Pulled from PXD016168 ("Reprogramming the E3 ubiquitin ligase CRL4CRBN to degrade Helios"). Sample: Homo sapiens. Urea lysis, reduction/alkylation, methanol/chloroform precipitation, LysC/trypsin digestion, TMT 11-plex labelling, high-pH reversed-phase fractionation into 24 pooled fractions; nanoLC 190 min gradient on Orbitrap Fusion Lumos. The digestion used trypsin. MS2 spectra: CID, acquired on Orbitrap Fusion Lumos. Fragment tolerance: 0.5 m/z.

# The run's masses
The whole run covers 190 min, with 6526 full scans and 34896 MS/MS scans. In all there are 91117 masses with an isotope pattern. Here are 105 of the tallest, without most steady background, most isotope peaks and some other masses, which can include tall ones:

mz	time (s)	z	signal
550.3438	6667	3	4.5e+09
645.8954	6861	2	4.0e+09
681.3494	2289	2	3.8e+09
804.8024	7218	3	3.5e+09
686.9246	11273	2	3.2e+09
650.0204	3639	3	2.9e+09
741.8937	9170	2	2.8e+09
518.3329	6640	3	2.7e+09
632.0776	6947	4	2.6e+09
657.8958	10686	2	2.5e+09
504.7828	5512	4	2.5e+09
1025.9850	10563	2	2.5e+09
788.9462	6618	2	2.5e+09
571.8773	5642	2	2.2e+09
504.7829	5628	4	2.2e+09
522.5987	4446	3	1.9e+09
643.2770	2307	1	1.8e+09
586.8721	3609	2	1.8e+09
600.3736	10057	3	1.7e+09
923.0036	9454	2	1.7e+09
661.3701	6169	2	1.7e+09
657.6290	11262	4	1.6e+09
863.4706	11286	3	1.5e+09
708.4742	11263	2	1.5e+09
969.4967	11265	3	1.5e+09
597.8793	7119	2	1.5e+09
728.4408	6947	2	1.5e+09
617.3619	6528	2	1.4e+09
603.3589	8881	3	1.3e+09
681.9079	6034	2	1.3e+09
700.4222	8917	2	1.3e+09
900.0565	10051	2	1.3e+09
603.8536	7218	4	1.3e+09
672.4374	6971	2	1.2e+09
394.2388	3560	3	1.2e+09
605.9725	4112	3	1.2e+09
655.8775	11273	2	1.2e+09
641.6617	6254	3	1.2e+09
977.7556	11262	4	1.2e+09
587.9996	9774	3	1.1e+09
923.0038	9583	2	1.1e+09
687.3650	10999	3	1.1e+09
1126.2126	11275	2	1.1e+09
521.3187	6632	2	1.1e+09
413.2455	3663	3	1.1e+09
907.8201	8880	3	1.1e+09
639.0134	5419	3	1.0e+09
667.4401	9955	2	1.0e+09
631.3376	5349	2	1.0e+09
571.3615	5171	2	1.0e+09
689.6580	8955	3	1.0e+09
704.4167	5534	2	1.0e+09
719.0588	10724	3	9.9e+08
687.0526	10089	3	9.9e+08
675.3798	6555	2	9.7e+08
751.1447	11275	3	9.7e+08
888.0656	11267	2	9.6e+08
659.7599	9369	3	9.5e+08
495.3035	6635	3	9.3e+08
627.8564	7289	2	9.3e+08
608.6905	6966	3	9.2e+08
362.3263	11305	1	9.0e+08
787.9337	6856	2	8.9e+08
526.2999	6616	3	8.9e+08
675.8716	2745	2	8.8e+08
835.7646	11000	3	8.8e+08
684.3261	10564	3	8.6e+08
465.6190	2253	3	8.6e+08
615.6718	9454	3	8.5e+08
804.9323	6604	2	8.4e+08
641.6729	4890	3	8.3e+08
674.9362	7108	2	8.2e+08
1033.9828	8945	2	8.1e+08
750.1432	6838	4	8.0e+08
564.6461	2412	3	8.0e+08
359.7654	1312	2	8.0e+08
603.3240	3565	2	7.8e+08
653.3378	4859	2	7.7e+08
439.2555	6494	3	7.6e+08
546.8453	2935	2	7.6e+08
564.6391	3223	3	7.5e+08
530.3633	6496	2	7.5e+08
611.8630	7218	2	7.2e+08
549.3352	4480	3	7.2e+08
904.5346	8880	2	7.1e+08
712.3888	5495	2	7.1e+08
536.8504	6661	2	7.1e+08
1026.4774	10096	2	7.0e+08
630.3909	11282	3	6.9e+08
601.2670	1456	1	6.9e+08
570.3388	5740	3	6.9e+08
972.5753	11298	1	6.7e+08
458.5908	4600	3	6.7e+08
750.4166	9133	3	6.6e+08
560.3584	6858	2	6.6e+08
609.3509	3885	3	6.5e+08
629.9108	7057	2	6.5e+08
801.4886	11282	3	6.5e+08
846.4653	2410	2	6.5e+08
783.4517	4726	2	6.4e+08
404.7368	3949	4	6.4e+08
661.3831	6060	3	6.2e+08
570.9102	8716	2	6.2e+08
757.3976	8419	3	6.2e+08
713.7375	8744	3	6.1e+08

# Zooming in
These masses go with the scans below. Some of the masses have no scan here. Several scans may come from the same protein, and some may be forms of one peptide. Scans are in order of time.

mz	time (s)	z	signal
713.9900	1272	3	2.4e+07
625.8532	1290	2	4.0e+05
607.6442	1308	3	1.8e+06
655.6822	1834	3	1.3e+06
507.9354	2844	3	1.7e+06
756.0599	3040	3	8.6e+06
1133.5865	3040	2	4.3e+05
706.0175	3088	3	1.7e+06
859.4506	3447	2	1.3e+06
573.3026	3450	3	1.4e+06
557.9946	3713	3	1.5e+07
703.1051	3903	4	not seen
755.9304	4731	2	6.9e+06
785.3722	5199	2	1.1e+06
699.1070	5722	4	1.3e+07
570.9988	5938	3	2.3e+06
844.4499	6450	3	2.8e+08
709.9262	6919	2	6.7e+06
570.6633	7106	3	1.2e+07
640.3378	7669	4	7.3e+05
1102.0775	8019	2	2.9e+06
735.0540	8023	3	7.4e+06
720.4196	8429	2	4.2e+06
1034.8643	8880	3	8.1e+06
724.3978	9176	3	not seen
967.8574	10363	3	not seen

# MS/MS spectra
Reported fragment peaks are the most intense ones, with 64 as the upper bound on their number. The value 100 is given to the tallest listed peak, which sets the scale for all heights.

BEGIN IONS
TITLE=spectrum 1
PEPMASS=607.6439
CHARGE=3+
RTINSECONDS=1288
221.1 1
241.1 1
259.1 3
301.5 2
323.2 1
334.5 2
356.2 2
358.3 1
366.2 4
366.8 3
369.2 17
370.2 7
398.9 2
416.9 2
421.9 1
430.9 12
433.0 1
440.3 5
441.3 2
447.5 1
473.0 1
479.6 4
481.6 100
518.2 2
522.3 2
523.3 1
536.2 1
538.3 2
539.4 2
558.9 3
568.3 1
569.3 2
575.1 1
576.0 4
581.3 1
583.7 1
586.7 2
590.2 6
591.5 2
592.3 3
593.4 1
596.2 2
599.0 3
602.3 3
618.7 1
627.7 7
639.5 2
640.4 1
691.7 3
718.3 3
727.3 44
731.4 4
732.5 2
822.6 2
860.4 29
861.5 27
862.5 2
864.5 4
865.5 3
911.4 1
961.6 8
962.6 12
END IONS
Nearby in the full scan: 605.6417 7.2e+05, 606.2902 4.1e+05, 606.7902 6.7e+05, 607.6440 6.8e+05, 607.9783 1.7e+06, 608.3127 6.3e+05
Labelled peaks: {"481.6": "y9++", "727.3": "b12++", "860.4": "b6", "369.2": "y3", "430.9": "b6++", "961.6": "y9", "440.3": "y4", "864.5": "y8", "731.4": "b5", "602.3": "b4", "639.5": "y6", "441.3": "y4 isotope"}
ID: (tmt)-AGPM(ox)EEPPQAQAPPR
Probability: 0.99
Runners-up: none close

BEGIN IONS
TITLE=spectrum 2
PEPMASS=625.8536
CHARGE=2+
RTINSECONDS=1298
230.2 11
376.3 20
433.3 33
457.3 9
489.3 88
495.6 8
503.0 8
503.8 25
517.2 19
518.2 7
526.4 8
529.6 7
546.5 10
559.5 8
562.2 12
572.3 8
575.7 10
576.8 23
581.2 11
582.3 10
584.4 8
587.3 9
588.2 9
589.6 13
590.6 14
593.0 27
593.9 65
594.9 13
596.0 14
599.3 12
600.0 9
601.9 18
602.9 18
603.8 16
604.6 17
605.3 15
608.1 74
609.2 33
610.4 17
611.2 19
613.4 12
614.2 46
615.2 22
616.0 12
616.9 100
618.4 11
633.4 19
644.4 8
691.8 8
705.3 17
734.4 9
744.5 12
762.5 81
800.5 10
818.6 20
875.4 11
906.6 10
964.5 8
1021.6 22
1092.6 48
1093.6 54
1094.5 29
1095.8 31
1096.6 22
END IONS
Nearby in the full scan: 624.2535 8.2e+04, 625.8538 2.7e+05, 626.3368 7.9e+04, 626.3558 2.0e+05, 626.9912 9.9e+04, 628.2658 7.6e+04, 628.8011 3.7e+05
Labelled peaks: {"616.9": "prec-H2O++", "489.3": "b3", "762.5": "y5", "433.3": "y2", "818.6": "b6", "376.3": "y1", "633.4": "y4", "705.3": "b5", "618.4": "b4", "875.4": "b7", "800.5": "b6-H2O", "546.5": "y3", "964.5": "y7"}
ID: (tmt)-GSDESIGK(tmt)
Probability: 0.99
Runners-up: none close

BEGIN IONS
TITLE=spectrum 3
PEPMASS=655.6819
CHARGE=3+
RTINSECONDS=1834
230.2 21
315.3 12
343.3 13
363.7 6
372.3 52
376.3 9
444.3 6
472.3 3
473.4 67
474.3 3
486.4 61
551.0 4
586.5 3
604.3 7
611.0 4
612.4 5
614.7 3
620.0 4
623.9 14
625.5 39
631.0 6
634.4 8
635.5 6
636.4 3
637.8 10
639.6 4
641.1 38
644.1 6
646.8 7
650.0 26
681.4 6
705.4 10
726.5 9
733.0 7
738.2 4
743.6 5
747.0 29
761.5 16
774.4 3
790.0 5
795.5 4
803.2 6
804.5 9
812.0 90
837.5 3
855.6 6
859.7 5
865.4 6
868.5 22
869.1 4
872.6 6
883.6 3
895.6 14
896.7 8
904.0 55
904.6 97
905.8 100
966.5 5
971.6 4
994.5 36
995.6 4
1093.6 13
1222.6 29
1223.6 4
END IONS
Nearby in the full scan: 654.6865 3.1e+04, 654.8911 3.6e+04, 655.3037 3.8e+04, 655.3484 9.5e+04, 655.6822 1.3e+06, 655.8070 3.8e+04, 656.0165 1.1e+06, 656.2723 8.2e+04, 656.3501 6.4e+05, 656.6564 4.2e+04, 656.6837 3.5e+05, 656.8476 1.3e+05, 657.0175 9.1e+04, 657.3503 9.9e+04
Labelled peaks: {"812.0": "y11++", "473.4": "y2", "486.4": "y6++", "372.3": "y4++", "994.5": "b6", "747.0": "b10++", "1222.6": "b8", "650.0": "prec-H2O+++", "761.5": "y10++", "1093.6": "b7", "343.3": "b1", "315.3": "a1 or y3++", "705.4": "b4", "726.5": "y4-NH3", "376.3": "y1", "604.3": "b3", "681.4": "y9++", "872.6": "y5", "865.4": "b5", "631.0": "y8++", "444.3": "b2", "855.6": "y5-NH3", "743.6": "y4", "1223.6": "b8 isotope", "795.5": "b11++", "995.6": "b6 isotope", "971.6": "y6", "551.0": "y7++", "474.3": "y2 isotope", "837.5": "a5"}
ID: (tmt)-ITC(cam)TC(cam)EVENRPK(tmt)
Probability: 0.99
Runners-up: none close

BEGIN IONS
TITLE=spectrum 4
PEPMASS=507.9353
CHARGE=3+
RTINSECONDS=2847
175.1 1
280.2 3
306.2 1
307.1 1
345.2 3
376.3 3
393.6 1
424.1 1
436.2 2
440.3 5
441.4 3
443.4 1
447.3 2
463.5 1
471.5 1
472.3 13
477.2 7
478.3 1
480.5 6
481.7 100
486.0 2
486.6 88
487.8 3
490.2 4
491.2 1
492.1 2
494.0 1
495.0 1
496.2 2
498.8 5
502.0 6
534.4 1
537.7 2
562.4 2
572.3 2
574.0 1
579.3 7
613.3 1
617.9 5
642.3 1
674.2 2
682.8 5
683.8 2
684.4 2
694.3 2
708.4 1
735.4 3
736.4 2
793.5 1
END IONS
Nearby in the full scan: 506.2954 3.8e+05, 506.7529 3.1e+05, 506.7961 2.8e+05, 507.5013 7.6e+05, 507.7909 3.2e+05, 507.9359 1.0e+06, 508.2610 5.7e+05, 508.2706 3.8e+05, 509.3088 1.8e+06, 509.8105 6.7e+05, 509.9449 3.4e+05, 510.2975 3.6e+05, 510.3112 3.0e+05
Labelled peaks: {"472.3": "b6++", "579.3": "y4", "617.9": "b8++", "694.3": "y5", "537.7": "b7++"}
ID: (tmt)-RPM(ox)VVDMC(cam)IR
Probability: 0.90
Runners-up: none close

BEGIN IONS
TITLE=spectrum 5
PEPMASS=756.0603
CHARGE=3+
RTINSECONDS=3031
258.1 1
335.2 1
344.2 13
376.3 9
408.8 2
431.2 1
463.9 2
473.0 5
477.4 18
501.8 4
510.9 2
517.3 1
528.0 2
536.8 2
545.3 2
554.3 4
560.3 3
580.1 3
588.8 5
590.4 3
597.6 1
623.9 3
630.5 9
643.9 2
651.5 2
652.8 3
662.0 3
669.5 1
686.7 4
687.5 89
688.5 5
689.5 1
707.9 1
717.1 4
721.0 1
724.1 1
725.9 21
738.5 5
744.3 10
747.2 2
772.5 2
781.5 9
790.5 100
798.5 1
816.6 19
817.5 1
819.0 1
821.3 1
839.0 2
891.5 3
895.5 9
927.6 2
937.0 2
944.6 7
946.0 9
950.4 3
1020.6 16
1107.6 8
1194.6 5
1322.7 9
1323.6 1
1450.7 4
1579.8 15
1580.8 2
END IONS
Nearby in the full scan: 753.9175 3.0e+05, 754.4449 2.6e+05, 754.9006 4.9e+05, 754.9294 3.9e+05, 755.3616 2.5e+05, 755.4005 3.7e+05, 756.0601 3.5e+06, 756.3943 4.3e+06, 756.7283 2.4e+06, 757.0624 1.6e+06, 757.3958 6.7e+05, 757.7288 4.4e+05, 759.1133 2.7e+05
Labelled peaks: {"790.5": "b5 or b12++", "687.5": "y4", "725.9": "b11++", "816.6": "y5", "477.4": "y2", "1020.6": "b7", "1579.8": "b12", "344.2": "y4++", "630.5": "b4", "1322.7": "b10", "376.3": "y1", "781.5": "b12-H2O++", "895.5": "b14++", "1107.6": "b8", "944.6": "y6", "1194.6": "b9", "588.8": "b9-H2O++", "473.0": "y6++", "1450.7": "b11", "717.1": "b11-H2O++", "554.3": "b8++", "891.5": "b6", "662.0": "b10++", "652.8": "b10-H2O++", "623.9": "y9++", "590.4": "y3", "408.8": "y5++", "510.9": "b7++", "772.5": "b5-H2O", "1580.8": "b12 isotope", "517.3": "b3", "1323.6": "b10 isotope", "817.5": "y5 isotope"}
ID: (tmt)-EGTIC(cam)TESSQQEPITK(tmt)
Probability: 0.99
Runners-up: none close

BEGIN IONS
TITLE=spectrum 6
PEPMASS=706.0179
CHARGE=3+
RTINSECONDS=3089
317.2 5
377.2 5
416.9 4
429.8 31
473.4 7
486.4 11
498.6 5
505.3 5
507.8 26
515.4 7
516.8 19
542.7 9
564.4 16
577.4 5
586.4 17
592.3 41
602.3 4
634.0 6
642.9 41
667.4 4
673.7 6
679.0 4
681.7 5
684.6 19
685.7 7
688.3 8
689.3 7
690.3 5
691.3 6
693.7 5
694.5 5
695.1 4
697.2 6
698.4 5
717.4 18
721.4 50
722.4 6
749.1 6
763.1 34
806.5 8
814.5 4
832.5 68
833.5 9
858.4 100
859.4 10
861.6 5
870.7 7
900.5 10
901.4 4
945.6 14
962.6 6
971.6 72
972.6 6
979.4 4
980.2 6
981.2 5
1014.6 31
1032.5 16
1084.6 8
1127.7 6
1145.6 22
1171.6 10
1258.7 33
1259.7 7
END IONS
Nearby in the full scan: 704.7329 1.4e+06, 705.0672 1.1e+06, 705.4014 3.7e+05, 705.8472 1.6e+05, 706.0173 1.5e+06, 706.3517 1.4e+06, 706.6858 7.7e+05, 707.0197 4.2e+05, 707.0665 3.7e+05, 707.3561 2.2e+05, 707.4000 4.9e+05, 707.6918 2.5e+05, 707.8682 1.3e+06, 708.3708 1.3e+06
Labelled peaks: {"858.4": "y7", "971.6": "b16++ or y8", "832.5": "b6", "721.4": "y6", "642.9": "y11++", "592.3": "y5", "763.1": "b12++", "1258.7": "b10", "1014.6": "b8-H2O", "429.8": "y7++", "507.8": "b8-H2O++", "1145.6": "b9", "516.8": "b8++", "717.4": "b5", "586.4": "y10++", "1032.5": "b8", "564.4": "b9-H2O++", "945.6": "b7", "486.4": "y8++", "859.4": "y7 isotope", "900.5": "y16++", "1171.6": "y10", "542.7": "y9++", "833.5": "b6 isotope", "1084.6": "y9", "806.5": "b13++", "870.7": "b14++", "1259.7": "b10 isotope", "515.4": "b3", "1127.7": "b9-H2O", "722.4": "y6 isotope", "317.2": "b1", "377.2": "y3", "505.3": "y4", "602.3": "b4", "814.5": "b6-H2O"}
ID: (tmt)-SPTSDDISLLHESQSDR
Probability: 0.99
Runners-up: none close

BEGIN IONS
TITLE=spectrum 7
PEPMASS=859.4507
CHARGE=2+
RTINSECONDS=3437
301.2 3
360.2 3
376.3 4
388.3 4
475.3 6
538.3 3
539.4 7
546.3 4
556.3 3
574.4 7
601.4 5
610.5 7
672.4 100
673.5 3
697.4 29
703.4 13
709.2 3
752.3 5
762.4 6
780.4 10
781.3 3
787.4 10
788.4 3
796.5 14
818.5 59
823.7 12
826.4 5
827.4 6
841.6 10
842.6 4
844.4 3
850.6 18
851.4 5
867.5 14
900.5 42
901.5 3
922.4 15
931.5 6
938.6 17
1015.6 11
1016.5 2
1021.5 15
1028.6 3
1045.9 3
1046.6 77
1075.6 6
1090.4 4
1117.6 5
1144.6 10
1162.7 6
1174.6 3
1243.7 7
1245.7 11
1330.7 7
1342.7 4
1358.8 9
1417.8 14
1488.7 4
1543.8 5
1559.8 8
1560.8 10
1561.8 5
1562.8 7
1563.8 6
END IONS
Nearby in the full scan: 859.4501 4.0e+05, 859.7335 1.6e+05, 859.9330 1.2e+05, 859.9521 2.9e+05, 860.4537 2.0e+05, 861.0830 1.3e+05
Labelled peaks: {"672.4": "y7", "1046.6": "b8", "818.5": "b6", "900.5": "y9", "850.6": "prec-H2O++", "1417.8": "y14", "703.4": "b5", "1245.7": "b11", "1015.6": "y10", "1144.6": "y11", "787.4": "y8", "1358.8": "b12", "574.4": "b4", "1243.7": "y12", "931.5": "b7", "475.3": "b3", "1117.6": "b9", "1543.8": "b14", "601.4": "y6", "388.3": "b2", "546.3": "a4", "788.4": "y8 isotope", "1174.6": "b10", "1028.6": "b8-H2O", "673.5": "y7 isotope", "556.3": "b4-H2O", "901.5": "y9 isotope", "301.2": "b1", "1016.5": "y10 isotope"}
ID: (tmt)-ASSVEDIDAGAIGQR
Probability: 0.99
Runners-up: none close

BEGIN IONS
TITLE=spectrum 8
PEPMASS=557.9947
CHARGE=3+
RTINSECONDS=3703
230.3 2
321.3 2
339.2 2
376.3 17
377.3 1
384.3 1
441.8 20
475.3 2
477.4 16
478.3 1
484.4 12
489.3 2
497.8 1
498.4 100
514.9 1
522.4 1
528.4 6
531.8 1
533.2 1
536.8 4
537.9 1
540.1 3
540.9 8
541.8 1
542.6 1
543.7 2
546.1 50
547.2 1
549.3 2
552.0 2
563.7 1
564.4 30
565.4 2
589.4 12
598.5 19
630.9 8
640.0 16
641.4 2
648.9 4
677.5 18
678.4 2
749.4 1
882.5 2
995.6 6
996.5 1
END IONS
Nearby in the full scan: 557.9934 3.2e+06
Labelled peaks: {"498.4": "b7++", "546.1": "b8-H2O++", "564.4": "y3", "441.8": "b6++", "598.5": "b9++", "677.5": "y4", "376.3": "y1", "477.4": "y2", "640.0": "b10-H2O++", "589.4": "b9-H2O++", "995.6": "b7", "648.9": "b10++", "565.4": "y3 isotope", "882.5": "b6", "678.4": "y4 isotope", "377.3": "y1 isotope", "996.5": "b7 isotope", "478.3": "y2 isotope"}
ID: (tmt)-HLGTEDIISTK(tmt)
Probability: 0.99
Runners-up: none close

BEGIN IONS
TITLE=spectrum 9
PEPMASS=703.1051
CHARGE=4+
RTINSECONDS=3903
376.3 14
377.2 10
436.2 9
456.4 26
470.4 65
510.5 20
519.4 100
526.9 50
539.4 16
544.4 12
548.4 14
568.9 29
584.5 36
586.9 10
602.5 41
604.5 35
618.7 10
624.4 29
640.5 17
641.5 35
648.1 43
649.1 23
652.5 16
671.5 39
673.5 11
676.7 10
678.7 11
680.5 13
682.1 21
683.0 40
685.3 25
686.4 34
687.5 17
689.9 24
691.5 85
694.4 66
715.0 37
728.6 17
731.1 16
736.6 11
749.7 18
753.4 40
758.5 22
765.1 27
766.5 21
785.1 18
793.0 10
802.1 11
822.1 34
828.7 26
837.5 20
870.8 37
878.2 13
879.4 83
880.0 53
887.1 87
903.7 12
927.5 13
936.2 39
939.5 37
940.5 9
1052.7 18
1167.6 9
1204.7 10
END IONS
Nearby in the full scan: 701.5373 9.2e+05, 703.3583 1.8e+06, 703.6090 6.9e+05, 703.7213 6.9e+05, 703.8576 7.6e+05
Labelled peaks: {"519.4": "y7++", "887.1": "b14++", "691.5": "y11++", "879.4": "y14++", "470.4": "b6++", "526.9": "b7++", "648.1": "y10++", "602.5": "y3", "753.4": "b5", "936.2": "y15++", "939.5": "b6", "715.0": "b10++", "584.5": "b8++", "604.5": "y9++", "641.5": "b9++", "822.1": "y13++", "686.4": "y16+++", "568.9": "y8++", "765.1": "y12++", "828.7": "b13-H2O++", "758.5": "b11++", "837.5": "b13++", "1052.7": "b7", "640.5": "b4", "548.4": "y13+++", "376.3": "y1", "802.1": "b12++", "793.0": "b12-H2O++", "586.9": "y14+++", "1167.6": "b8"}
ID: (tmt)-HGTDLWIDNM(ox)SSAVPNHSPEK(tmt)
Probability: 0.99
Runners-up: none close

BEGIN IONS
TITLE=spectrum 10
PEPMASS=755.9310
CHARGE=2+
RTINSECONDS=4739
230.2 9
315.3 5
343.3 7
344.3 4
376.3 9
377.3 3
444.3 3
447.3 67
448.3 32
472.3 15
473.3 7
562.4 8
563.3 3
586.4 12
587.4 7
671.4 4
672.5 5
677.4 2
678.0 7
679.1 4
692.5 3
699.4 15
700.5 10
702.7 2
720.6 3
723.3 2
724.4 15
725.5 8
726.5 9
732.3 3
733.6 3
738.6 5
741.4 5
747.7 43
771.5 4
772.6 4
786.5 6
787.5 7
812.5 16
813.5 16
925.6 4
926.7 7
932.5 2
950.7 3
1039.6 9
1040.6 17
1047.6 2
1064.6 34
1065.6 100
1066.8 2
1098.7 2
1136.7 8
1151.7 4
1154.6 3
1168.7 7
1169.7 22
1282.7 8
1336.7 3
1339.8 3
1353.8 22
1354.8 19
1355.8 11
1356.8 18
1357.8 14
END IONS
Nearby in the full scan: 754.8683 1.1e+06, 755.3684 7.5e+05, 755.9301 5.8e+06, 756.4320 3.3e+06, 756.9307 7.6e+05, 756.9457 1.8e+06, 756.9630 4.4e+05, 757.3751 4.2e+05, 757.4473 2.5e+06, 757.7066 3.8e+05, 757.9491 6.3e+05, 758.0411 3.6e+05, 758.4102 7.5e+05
Labelled peaks: {"447.3": "y2", "1064.6": "b7", "812.5": "y5", "699.4": "b4", "472.3": "b2", "586.4": "b3", "1039.6": "y7", "376.3": "y1", "725.5": "y4", "562.4": "y3", "343.3": "b1", "1168.7": "y8", "786.5": "b5", "315.3": "a1", "671.4": "a4", "925.6": "y6", "1151.7": "y8-NH3", "444.3": "a2", "563.3": "y3 isotope", "377.3": "y1 isotope", "1047.6": "b7-NH3", "932.5": "b6-NH3"}
ID: (tmt)-IENLSYDAK(tmt)
Probability: 0.99
Runners-up: none close

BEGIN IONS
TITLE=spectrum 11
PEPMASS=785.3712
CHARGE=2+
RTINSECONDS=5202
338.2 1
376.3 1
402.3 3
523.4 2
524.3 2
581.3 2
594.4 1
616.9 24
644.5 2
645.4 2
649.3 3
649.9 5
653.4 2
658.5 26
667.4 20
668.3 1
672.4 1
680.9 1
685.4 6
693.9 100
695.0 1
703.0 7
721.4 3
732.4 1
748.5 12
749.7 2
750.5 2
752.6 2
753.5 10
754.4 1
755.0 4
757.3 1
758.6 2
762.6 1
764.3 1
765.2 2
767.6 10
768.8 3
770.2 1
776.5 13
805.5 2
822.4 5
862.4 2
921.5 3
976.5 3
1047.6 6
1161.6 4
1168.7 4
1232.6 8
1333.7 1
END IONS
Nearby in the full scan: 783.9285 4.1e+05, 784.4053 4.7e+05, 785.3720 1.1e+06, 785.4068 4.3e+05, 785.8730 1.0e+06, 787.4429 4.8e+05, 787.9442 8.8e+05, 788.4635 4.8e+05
Labelled peaks: {"776.5": "prec-H2O++", "748.5": "b4", "1232.6": "b10", "1047.6": "b8", "822.4": "y9", "1161.6": "b9", "976.5": "b7", "649.3": "b3", "921.5": "y10", "749.7": "b4 isotope", "862.4": "b6", "1333.7": "b11"}
ID: (tmt)-C(cam)MQVGGNANATAF
Probability: 0.99
Runners-up: none close

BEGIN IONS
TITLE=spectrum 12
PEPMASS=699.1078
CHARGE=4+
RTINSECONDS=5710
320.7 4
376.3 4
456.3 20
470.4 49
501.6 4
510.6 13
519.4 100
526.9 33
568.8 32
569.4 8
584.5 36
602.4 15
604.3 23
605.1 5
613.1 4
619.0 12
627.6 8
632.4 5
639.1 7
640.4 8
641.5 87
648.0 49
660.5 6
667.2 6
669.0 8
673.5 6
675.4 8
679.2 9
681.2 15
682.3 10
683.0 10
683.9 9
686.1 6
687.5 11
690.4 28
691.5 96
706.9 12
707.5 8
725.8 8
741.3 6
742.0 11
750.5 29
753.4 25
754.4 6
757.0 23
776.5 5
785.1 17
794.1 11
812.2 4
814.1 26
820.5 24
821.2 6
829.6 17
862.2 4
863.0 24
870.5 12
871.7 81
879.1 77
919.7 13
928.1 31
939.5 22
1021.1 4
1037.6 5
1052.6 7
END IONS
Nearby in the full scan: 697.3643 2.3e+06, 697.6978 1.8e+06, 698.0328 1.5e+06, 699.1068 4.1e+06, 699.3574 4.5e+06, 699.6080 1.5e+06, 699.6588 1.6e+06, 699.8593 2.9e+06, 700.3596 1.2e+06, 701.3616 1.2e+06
Compared with scan 9, the neutral mass is about 15.99 Da lighter. The peaks in common include scan 9's b9++, y1, y3, y7++, y8++, y9++, y10++ and y11++. Shifted by that mass, divided by the ion's charge: scan 9's b10++ to 706.9, b11++ to 750.5, b12++ to 794.1, b13++ to 829.6, b14++ to 879.1.
Labelled peaks: {"519.4": "y7++", "691.5": "y11++", "641.5": "b9++", "871.7": "y14++", "879.1": "b14++", "648.0": "y10++", "470.4": "b6++", "584.5": "b8++", "526.9": "b7++", "568.8": "y8++", "928.1": "y15++", "750.5": "b11++", "814.1": "y13++", "753.4": "b5", "820.5": "b13-H2O++", "757.0": "y12++", "604.3": "y9++", "939.5": "b6", "829.6": "b13++", "602.4": "y3", "681.2": "y16+++", "706.9": "b10++", "794.1": "b12++", "640.4": "b4", "1052.6": "b7", "754.4": "b5 isotope", "741.3": "b11-H2O++", "1037.6": "y7", "376.3": "y1", "320.7": "b4++", "1021.1": "y16++"}
ID: (tmt)-HGTDLWIDNMSSAVPNHSPEK(tmt)
Probability: 0.99
Runners-up: none close

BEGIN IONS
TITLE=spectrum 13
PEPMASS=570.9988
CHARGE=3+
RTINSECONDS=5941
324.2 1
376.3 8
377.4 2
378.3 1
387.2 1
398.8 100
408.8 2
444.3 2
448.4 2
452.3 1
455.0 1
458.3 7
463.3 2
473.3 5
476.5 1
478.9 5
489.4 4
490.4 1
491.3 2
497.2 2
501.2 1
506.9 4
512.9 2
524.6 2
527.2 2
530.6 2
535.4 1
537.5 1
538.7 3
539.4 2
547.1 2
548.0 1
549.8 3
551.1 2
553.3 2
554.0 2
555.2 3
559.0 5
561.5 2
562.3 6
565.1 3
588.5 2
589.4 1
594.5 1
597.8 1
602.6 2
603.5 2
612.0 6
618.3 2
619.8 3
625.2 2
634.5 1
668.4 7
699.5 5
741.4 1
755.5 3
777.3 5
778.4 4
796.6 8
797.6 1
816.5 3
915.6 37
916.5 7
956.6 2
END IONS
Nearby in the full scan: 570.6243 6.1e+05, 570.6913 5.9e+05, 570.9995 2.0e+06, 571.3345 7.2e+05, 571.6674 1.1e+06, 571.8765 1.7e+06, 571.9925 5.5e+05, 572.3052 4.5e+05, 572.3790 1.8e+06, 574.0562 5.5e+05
Labelled peaks: {"398.8": "y5++", "915.6": "b6", "376.3": "y1", "796.6": "y5", "916.5": "b6 isotope", "699.5": "y4", "473.3": "y2", "506.9": "b7++", "816.5": "b5", "408.8": "b5++", "618.3": "y9++", "377.4": "y1 isotope", "797.6": "y5 isotope"}
ID: (tmt)-FVPQDVPPEPK(tmt)
Probability: 0.99
Runners-up: none close

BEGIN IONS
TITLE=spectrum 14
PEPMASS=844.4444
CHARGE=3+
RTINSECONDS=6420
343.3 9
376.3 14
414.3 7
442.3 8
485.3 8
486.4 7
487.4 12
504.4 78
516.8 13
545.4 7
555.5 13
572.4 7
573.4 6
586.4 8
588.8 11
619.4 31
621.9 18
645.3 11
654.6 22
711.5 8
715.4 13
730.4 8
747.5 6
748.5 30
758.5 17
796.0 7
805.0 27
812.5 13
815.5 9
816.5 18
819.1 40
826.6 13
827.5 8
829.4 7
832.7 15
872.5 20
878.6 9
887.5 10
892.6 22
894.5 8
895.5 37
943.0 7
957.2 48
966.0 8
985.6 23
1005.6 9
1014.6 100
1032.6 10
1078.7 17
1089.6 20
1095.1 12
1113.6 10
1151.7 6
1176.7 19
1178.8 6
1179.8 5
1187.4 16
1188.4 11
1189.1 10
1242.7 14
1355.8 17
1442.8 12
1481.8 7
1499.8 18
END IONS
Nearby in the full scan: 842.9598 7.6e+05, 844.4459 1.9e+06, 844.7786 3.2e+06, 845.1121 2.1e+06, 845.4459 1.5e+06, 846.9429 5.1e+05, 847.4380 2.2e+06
Labelled peaks: {"1014.6": "b18++", "504.4": "y2", "957.2": "b17++", "819.1": "b15++", "895.5": "y5", "619.4": "y3", "748.5": "y4", "985.6": "b9", "892.6": "b16++", "872.5": "b8", "1089.6": "y7", "1176.7": "y8", "1499.8": "b14", "621.9": "b11++", "1355.8": "b12", "758.5": "b6", "1078.7": "b19++", "1242.7": "b11", "376.3": "y1", "516.8": "y6++", "487.4": "y2-NH3", "1442.8": "b13", "1095.1": "y19++", "588.8": "y8++", "645.3": "y9++", "1032.6": "y6", "1113.6": "b10", "887.5": "y14++", "878.6": "y14-H2O++ or y5-NH3", "1005.6": "b18-H2O++", "343.3": "b1", "815.5": "b7", "485.3": "b3", "572.4": "b4", "414.3": "b2", "943.0": "y15-H2O++", "1481.8": "b14-H2O", "545.4": "y7++"}
ID: (tmt)-LAASGEGGLQELSGHFEN(deam)QK(tmt)
Probability: 0.99
Runners-up: none close

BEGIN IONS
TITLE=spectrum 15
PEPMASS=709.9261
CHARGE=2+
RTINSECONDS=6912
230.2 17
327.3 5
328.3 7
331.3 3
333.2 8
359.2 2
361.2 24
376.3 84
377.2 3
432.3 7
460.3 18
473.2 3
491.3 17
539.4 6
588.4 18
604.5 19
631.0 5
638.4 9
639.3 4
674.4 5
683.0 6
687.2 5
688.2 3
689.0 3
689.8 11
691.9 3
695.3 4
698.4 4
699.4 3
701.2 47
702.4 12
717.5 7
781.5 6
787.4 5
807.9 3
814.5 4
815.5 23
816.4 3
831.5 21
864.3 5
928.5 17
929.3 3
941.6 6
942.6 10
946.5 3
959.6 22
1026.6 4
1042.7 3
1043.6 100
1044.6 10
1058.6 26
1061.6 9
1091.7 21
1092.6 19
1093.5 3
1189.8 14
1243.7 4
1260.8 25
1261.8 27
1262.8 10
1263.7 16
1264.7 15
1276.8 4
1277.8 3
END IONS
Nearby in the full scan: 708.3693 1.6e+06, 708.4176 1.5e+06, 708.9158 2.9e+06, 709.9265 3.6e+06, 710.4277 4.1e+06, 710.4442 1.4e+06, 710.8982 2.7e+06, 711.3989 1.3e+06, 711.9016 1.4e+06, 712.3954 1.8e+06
Labelled peaks: {"1043.6": "b7", "376.3": "y1", "701.2": "prec-H2O++", "1058.6": "y7", "361.2": "b1", "815.5": "b5", "959.6": "y6", "831.5": "y5", "604.5": "y3", "460.3": "b2", "588.4": "b3", "928.5": "b6", "491.3": "y2", "702.4": "b4", "1044.6": "b7 isotope", "942.6": "y6-NH3", "333.2": "a1", "432.3": "a2", "717.5": "y4", "941.6": "y6-H2O", "674.4": "a4", "1026.6": "b7-NH3", "814.5": "y5-NH3", "816.4": "b5 isotope", "377.2": "y1 isotope"}
ID: (tmt)-MVQNLLDK(tmt)
Probability: 0.99
Runners-up: none close

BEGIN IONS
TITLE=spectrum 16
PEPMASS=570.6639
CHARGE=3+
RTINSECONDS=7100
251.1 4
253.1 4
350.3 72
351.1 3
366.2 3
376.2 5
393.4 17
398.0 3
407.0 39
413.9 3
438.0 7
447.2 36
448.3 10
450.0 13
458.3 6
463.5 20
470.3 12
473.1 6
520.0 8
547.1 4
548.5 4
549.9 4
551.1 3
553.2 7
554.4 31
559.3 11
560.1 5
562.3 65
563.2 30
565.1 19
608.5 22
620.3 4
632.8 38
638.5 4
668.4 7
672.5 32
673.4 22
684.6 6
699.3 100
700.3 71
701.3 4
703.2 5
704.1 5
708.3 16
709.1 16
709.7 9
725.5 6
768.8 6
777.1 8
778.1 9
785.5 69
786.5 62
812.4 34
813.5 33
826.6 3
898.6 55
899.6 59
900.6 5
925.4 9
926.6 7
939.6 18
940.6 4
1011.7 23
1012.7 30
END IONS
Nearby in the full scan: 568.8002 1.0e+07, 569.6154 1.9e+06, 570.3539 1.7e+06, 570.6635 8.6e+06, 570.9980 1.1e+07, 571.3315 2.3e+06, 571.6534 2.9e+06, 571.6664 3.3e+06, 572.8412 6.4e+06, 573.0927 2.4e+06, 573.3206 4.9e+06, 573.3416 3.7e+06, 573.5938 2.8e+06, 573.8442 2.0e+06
Labelled peaks: {"699.3": "y6", "350.3": "y6++", "785.5": "b5", "562.3": "y5", "898.6": "b6", "407.0": "y7++", "632.8": "b9++", "447.2": "y4", "812.4": "y7", "672.5": "b4", "563.2": "y5 isotope", "1011.7": "b7", "463.5": "y8++", "393.4": "b5++", "450.0": "b6++", "559.3": "b3", "448.3": "y4 isotope", "925.4": "y8", "520.0": "y9++", "926.6": "y8 isotope", "684.6": "y12++", "376.2": "y3"}
ID: (tmt)-LESLLIIHDANSR
Probability: 0.99
Runners-up: none close

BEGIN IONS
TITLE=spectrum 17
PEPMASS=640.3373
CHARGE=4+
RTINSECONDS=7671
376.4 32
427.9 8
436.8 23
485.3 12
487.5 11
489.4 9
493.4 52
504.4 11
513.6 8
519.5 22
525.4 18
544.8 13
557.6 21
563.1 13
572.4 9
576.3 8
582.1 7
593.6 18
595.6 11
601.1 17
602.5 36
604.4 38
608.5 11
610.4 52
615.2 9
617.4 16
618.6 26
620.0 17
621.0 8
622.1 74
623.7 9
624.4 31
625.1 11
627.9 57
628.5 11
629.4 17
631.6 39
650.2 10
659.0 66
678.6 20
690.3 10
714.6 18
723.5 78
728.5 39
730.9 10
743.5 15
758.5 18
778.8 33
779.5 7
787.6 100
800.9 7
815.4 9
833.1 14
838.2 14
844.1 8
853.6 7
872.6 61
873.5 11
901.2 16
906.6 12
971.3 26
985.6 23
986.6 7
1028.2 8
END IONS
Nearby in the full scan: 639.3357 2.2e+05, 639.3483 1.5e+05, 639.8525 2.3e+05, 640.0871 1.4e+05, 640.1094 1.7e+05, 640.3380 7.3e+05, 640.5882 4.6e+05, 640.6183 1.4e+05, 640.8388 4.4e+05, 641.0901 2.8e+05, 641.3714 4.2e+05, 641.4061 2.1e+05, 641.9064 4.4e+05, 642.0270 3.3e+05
Compared with scan 14, the neutral mass is about 27.01 Da heavier. Recurring here: scan 14's b3, b4, b6, b7, b9, b11++, y1 and y2. Shifted by that mass, divided by the ion's charge: that scan's b18++ to 1028.2, y8++ to 602.5, y9++ to 659.0, y14++ to 901.2.
Labelled peaks: {"787.6": "y11++", "723.5": "y10++", "622.1": "b11++", "659.0": "y9++", "872.6": "b8 or y13++", "602.5": "y8++", "376.4": "y1", "971.3": "b17++", "618.6": "y3", "985.6": "b9", "557.6": "b10++", "678.6": "b12++", "758.5": "b6", "629.4": "b5", "901.2": "y14++", "833.1": "b15++", "485.3": "b3", "906.6": "b16++", "504.4": "y2", "572.4": "b4", "815.4": "b7", "844.1": "y12++", "1028.2": "b18++", "986.6": "b9 isotope", "582.1": "y13+++"}
ID: (tmt)-LAASGEGGLQELS(fo)GHFENQK(tmt)
Probability: 0.90
Runners-up: none close

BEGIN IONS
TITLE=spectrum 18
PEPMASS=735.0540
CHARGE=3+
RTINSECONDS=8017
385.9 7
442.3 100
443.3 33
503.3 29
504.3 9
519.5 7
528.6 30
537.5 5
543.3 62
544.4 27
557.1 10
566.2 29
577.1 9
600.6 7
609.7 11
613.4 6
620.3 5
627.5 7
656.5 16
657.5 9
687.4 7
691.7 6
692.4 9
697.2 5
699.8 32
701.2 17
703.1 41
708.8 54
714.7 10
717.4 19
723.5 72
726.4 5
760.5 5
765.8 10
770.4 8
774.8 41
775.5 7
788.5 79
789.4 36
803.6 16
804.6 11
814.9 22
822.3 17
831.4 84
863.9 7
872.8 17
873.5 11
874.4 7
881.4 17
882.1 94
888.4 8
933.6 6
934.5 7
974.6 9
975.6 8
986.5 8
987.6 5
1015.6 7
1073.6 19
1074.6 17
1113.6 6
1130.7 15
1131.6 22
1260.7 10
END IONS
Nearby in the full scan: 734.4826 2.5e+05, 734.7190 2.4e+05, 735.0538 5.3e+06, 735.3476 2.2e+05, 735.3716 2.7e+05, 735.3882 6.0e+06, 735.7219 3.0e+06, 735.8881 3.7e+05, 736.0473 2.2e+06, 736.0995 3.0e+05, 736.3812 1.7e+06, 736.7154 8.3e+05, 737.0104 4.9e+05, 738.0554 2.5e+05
Labelled peaks: {"442.3": "y4", "831.4": "b14++", "788.5": "b6", "543.3": "y5", "708.8": "y13++", "774.8": "b13++", "789.4": "b6 isotope", "443.3": "y4 isotope", "528.6": "b9-H2O++", "503.3": "b3", "566.2": "y10++", "544.4": "y5 isotope", "1073.6": "b9", "881.4": "b15++", "701.2": "b12++", "656.5": "y6", "803.6": "y7", "1130.7": "y10", "609.7": "y11++", "804.6": "y7 isotope", "504.3": "b3 isotope", "770.4": "b6-H2O", "986.5": "b8", "687.4": "b5", "627.5": "b11-H2O++", "1113.6": "y10-NH3", "537.5": "b9++", "987.6": "b8 isotope", "760.5": "a6"}
ID: (tmt)-DSAPSTPTSPTEFLTPGLR
Probability: 0.99
Runners-up: none close

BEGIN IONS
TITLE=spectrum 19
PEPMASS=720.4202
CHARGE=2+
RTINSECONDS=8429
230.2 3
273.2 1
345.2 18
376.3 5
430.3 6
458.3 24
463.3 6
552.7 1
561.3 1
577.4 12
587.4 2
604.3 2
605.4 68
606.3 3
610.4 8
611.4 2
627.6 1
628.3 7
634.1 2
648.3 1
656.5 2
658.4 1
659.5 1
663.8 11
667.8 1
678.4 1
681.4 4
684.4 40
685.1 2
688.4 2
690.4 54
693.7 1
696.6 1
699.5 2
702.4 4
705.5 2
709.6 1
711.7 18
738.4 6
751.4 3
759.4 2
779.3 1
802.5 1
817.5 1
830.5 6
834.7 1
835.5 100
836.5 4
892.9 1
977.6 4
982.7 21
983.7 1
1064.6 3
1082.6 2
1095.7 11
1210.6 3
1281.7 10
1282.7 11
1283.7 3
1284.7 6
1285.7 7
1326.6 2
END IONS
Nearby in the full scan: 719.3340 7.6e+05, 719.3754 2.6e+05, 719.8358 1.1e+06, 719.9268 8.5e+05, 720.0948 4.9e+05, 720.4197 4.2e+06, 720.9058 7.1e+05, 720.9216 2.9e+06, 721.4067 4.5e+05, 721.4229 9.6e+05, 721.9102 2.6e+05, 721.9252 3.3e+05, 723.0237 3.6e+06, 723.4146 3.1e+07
Labelled peaks: {"835.5": "y6", "605.4": "b3", "684.4": "b4-H2O", "458.3": "b2", "982.7": "y7", "345.2": "b1", "711.7": "prec-H2O++", "577.4": "a3", "1095.7": "y8", "610.4": "y3", "430.3": "a2", "463.3": "y2", "738.4": "y5", "830.5": "b6", "376.3": "y1", "977.6": "b7", "836.5": "y6 isotope", "702.4": "b4", "681.4": "y4", "606.3": "b3 isotope", "1064.6": "b8", "759.4": "b5", "611.4": "y3 isotope", "983.7": "y7 isotope"}
ID: (tmt)-DLFPGAFSK(tmt)
Probability: 0.99
Runners-up: none close

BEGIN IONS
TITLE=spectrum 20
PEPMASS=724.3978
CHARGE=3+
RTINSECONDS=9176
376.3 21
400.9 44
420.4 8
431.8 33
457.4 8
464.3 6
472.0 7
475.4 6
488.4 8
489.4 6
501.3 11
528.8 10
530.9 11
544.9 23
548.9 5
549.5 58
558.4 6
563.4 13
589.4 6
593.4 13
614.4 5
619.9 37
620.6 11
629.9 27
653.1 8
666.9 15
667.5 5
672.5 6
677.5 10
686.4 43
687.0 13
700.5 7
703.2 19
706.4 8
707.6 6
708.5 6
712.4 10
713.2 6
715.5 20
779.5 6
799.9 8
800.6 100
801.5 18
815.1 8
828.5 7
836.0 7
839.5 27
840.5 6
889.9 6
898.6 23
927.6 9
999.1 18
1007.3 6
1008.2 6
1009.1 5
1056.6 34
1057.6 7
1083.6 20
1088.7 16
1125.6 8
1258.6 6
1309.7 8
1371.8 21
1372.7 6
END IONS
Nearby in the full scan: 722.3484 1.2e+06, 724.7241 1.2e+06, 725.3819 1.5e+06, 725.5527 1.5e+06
Labelled peaks: {"431.8": "b5++", "839.5": "y7", "544.9": "b7++", "715.5": "b10++", "1083.6": "y9", "999.1": "b15++", "1088.7": "b7", "666.9": "b9++", "593.4": "b8++", "501.3": "y4", "706.4": "b10-H2O++", "488.4": "b6++", "420.4": "y7++", "1309.7": "y11", "836.0": "b12++", "713.2": "y12++", "779.5": "b11++", "840.5": "y7 isotope", "614.4": "y5"}
ID: (tmt)-TRYPDLLPFPQIPNDR
Probability: 0.99
Runners-up: none close

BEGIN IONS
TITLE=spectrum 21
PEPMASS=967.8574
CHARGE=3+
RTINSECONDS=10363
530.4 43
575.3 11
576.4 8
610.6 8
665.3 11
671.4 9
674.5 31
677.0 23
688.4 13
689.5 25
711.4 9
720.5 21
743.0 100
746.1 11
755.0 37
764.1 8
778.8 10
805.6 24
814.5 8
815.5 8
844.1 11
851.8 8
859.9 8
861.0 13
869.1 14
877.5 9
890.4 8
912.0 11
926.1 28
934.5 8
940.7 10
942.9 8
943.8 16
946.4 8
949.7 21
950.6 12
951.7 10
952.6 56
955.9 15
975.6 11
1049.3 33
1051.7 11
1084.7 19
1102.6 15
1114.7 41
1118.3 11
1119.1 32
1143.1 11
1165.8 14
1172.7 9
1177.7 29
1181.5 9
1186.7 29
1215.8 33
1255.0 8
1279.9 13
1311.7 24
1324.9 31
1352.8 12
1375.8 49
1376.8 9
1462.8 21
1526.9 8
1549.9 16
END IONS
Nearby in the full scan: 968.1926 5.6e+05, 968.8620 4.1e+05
Labelled peaks: {"952.6": "y7", "1375.8": "y11", "530.4": "y3", "1114.7": "b19++", "1215.8": "b10", "1049.3": "b18++", "674.5": "y5", "1177.7": "b21-H2O++", "1186.7": "b21++", "926.1": "b16++", "805.6": "y6", "677.0": "b11++", "720.5": "b12++", "1462.8": "y12", "1084.7": "b9-H2O", "1549.9": "y13", "1102.6": "b9", "869.1": "b15++", "1165.8": "y9", "1279.9": "y23++", "1352.8": "b11", "1143.1": "b20++", "844.1": "y14++", "1051.7": "y8", "975.6": "b17++ or a8", "1172.7": "y21-H2O++", "711.4": "b5-NH3 or b12-H2O++", "1376.8": "y11 isotope", "764.1": "b13++", "1526.9": "b13", "859.9": "b15-H2O++"}
ID: (tmt)-NPVTSSTSVLHSSPLNVFMGSPGK(tmt)
Probability: 0.99
Runners-up: none close

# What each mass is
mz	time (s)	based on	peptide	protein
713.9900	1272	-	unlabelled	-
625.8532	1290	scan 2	(tmt)-GSDESIGK(tmt)	NEDD1
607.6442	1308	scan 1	(tmt)-AGPM(ox)EEPPQAQAPPR	DBN1
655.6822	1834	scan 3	(tmt)-ITC(cam)TC(cam)EVENRPK(tmt)	CHN1
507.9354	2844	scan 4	(tmt)-RPM(ox)VVDMC(cam)IR	CHN1
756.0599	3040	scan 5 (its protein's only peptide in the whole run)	(tmt)-EGTIC(cam)TESSQQEPITK(tmt)	RNF10 (rests on one peptide)
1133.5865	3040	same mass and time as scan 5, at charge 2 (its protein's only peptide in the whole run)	(tmt)-EGTIC(cam)TESSQQEPITK(tmt)	RNF10 (rests on one peptide)
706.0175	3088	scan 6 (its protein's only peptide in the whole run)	(tmt)-SPTSDDISLLHESQSDR	RNF11 (rests on one peptide)
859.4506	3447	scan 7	(tmt)-ASSVEDIDAGAIGQR	DBN1
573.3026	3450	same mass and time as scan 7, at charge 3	(tmt)-ASSVEDIDAGAIGQR	DBN1
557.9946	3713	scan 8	(tmt)-HLGTEDIISTK(tmt)	SACS
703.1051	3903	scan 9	(tmt)-HGTDLWIDNM(ox)SSAVPNHSPEK(tmt)	ARFGAP2
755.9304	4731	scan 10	(tmt)-IENLSYDAK(tmt)	SACS
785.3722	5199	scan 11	(tmt)-C(cam)MQVGGNANATAF	ARFGAP2
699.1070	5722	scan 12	(tmt)-HGTDLWIDNMSSAVPNHSPEK(tmt)	ARFGAP2
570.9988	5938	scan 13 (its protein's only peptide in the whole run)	(tmt)-FVPQDVPPEPK(tmt)	PHF14 (rests on one peptide)
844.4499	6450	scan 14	(tmt)-LAASGEGGLQELSGHFEN(deam)QK(tmt)	DBN1
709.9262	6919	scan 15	(tmt)-MVQNLLDK(tmt)	SACS
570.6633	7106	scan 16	(tmt)-LESLLIIHDANSR	SACS
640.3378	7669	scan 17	(tmt)-LAASGEGGLQELS(fo)GHFENQK(tmt)	DBN1
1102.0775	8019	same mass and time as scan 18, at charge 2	(tmt)-DSAPSTPTSPTEFLTPGLR	SACS
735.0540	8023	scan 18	(tmt)-DSAPSTPTSPTEFLTPGLR	SACS
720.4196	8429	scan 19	(tmt)-DLFPGAFSK(tmt)	PIGO
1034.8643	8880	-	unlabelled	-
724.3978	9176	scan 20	(tmt)-TRYPDLLPFPQIPNDR	SACS
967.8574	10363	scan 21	(tmt)-NPVTSSTSVLHSSPLNVFMGSPGK(tmt)	NEDD1

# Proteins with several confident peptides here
- Scans 1, 7, 14 and 17: 3 peptides of Drebrin (DBN1, Q16643). These scans cover residues 43-62, 118-132 and 398-412 of its 649 residues.
- Scans 2 and 21: 2 peptides of Protein NEDD1 (NEDD1, Q8NHV4). These scans cover residues 422-429 and 448-471 of its 660 residues.
- Scans 3 and 4: 2 peptides of N-chimaerin (CHN1, P15882). These scans cover residues 33-44 and 281-290 of its 459 residues.
- Scans 8, 10, 15, 16, 18 and 20: 6 peptides of Sacsin (SACS, Q9NZJ4). These scans cover residues 2722-2729, 3485-3493, 3521-3533, 3841-3851, 4256-4274 and 4536-4551 of its 4579 residues.
- Scans 9, 11 and 12: 2 peptides of ADP-ribosylation factor GTPase-activating protein 2 (ARFGAP2, Q8N6H7). These scans cover residues 79-91 and 129-149 of its 521 residues.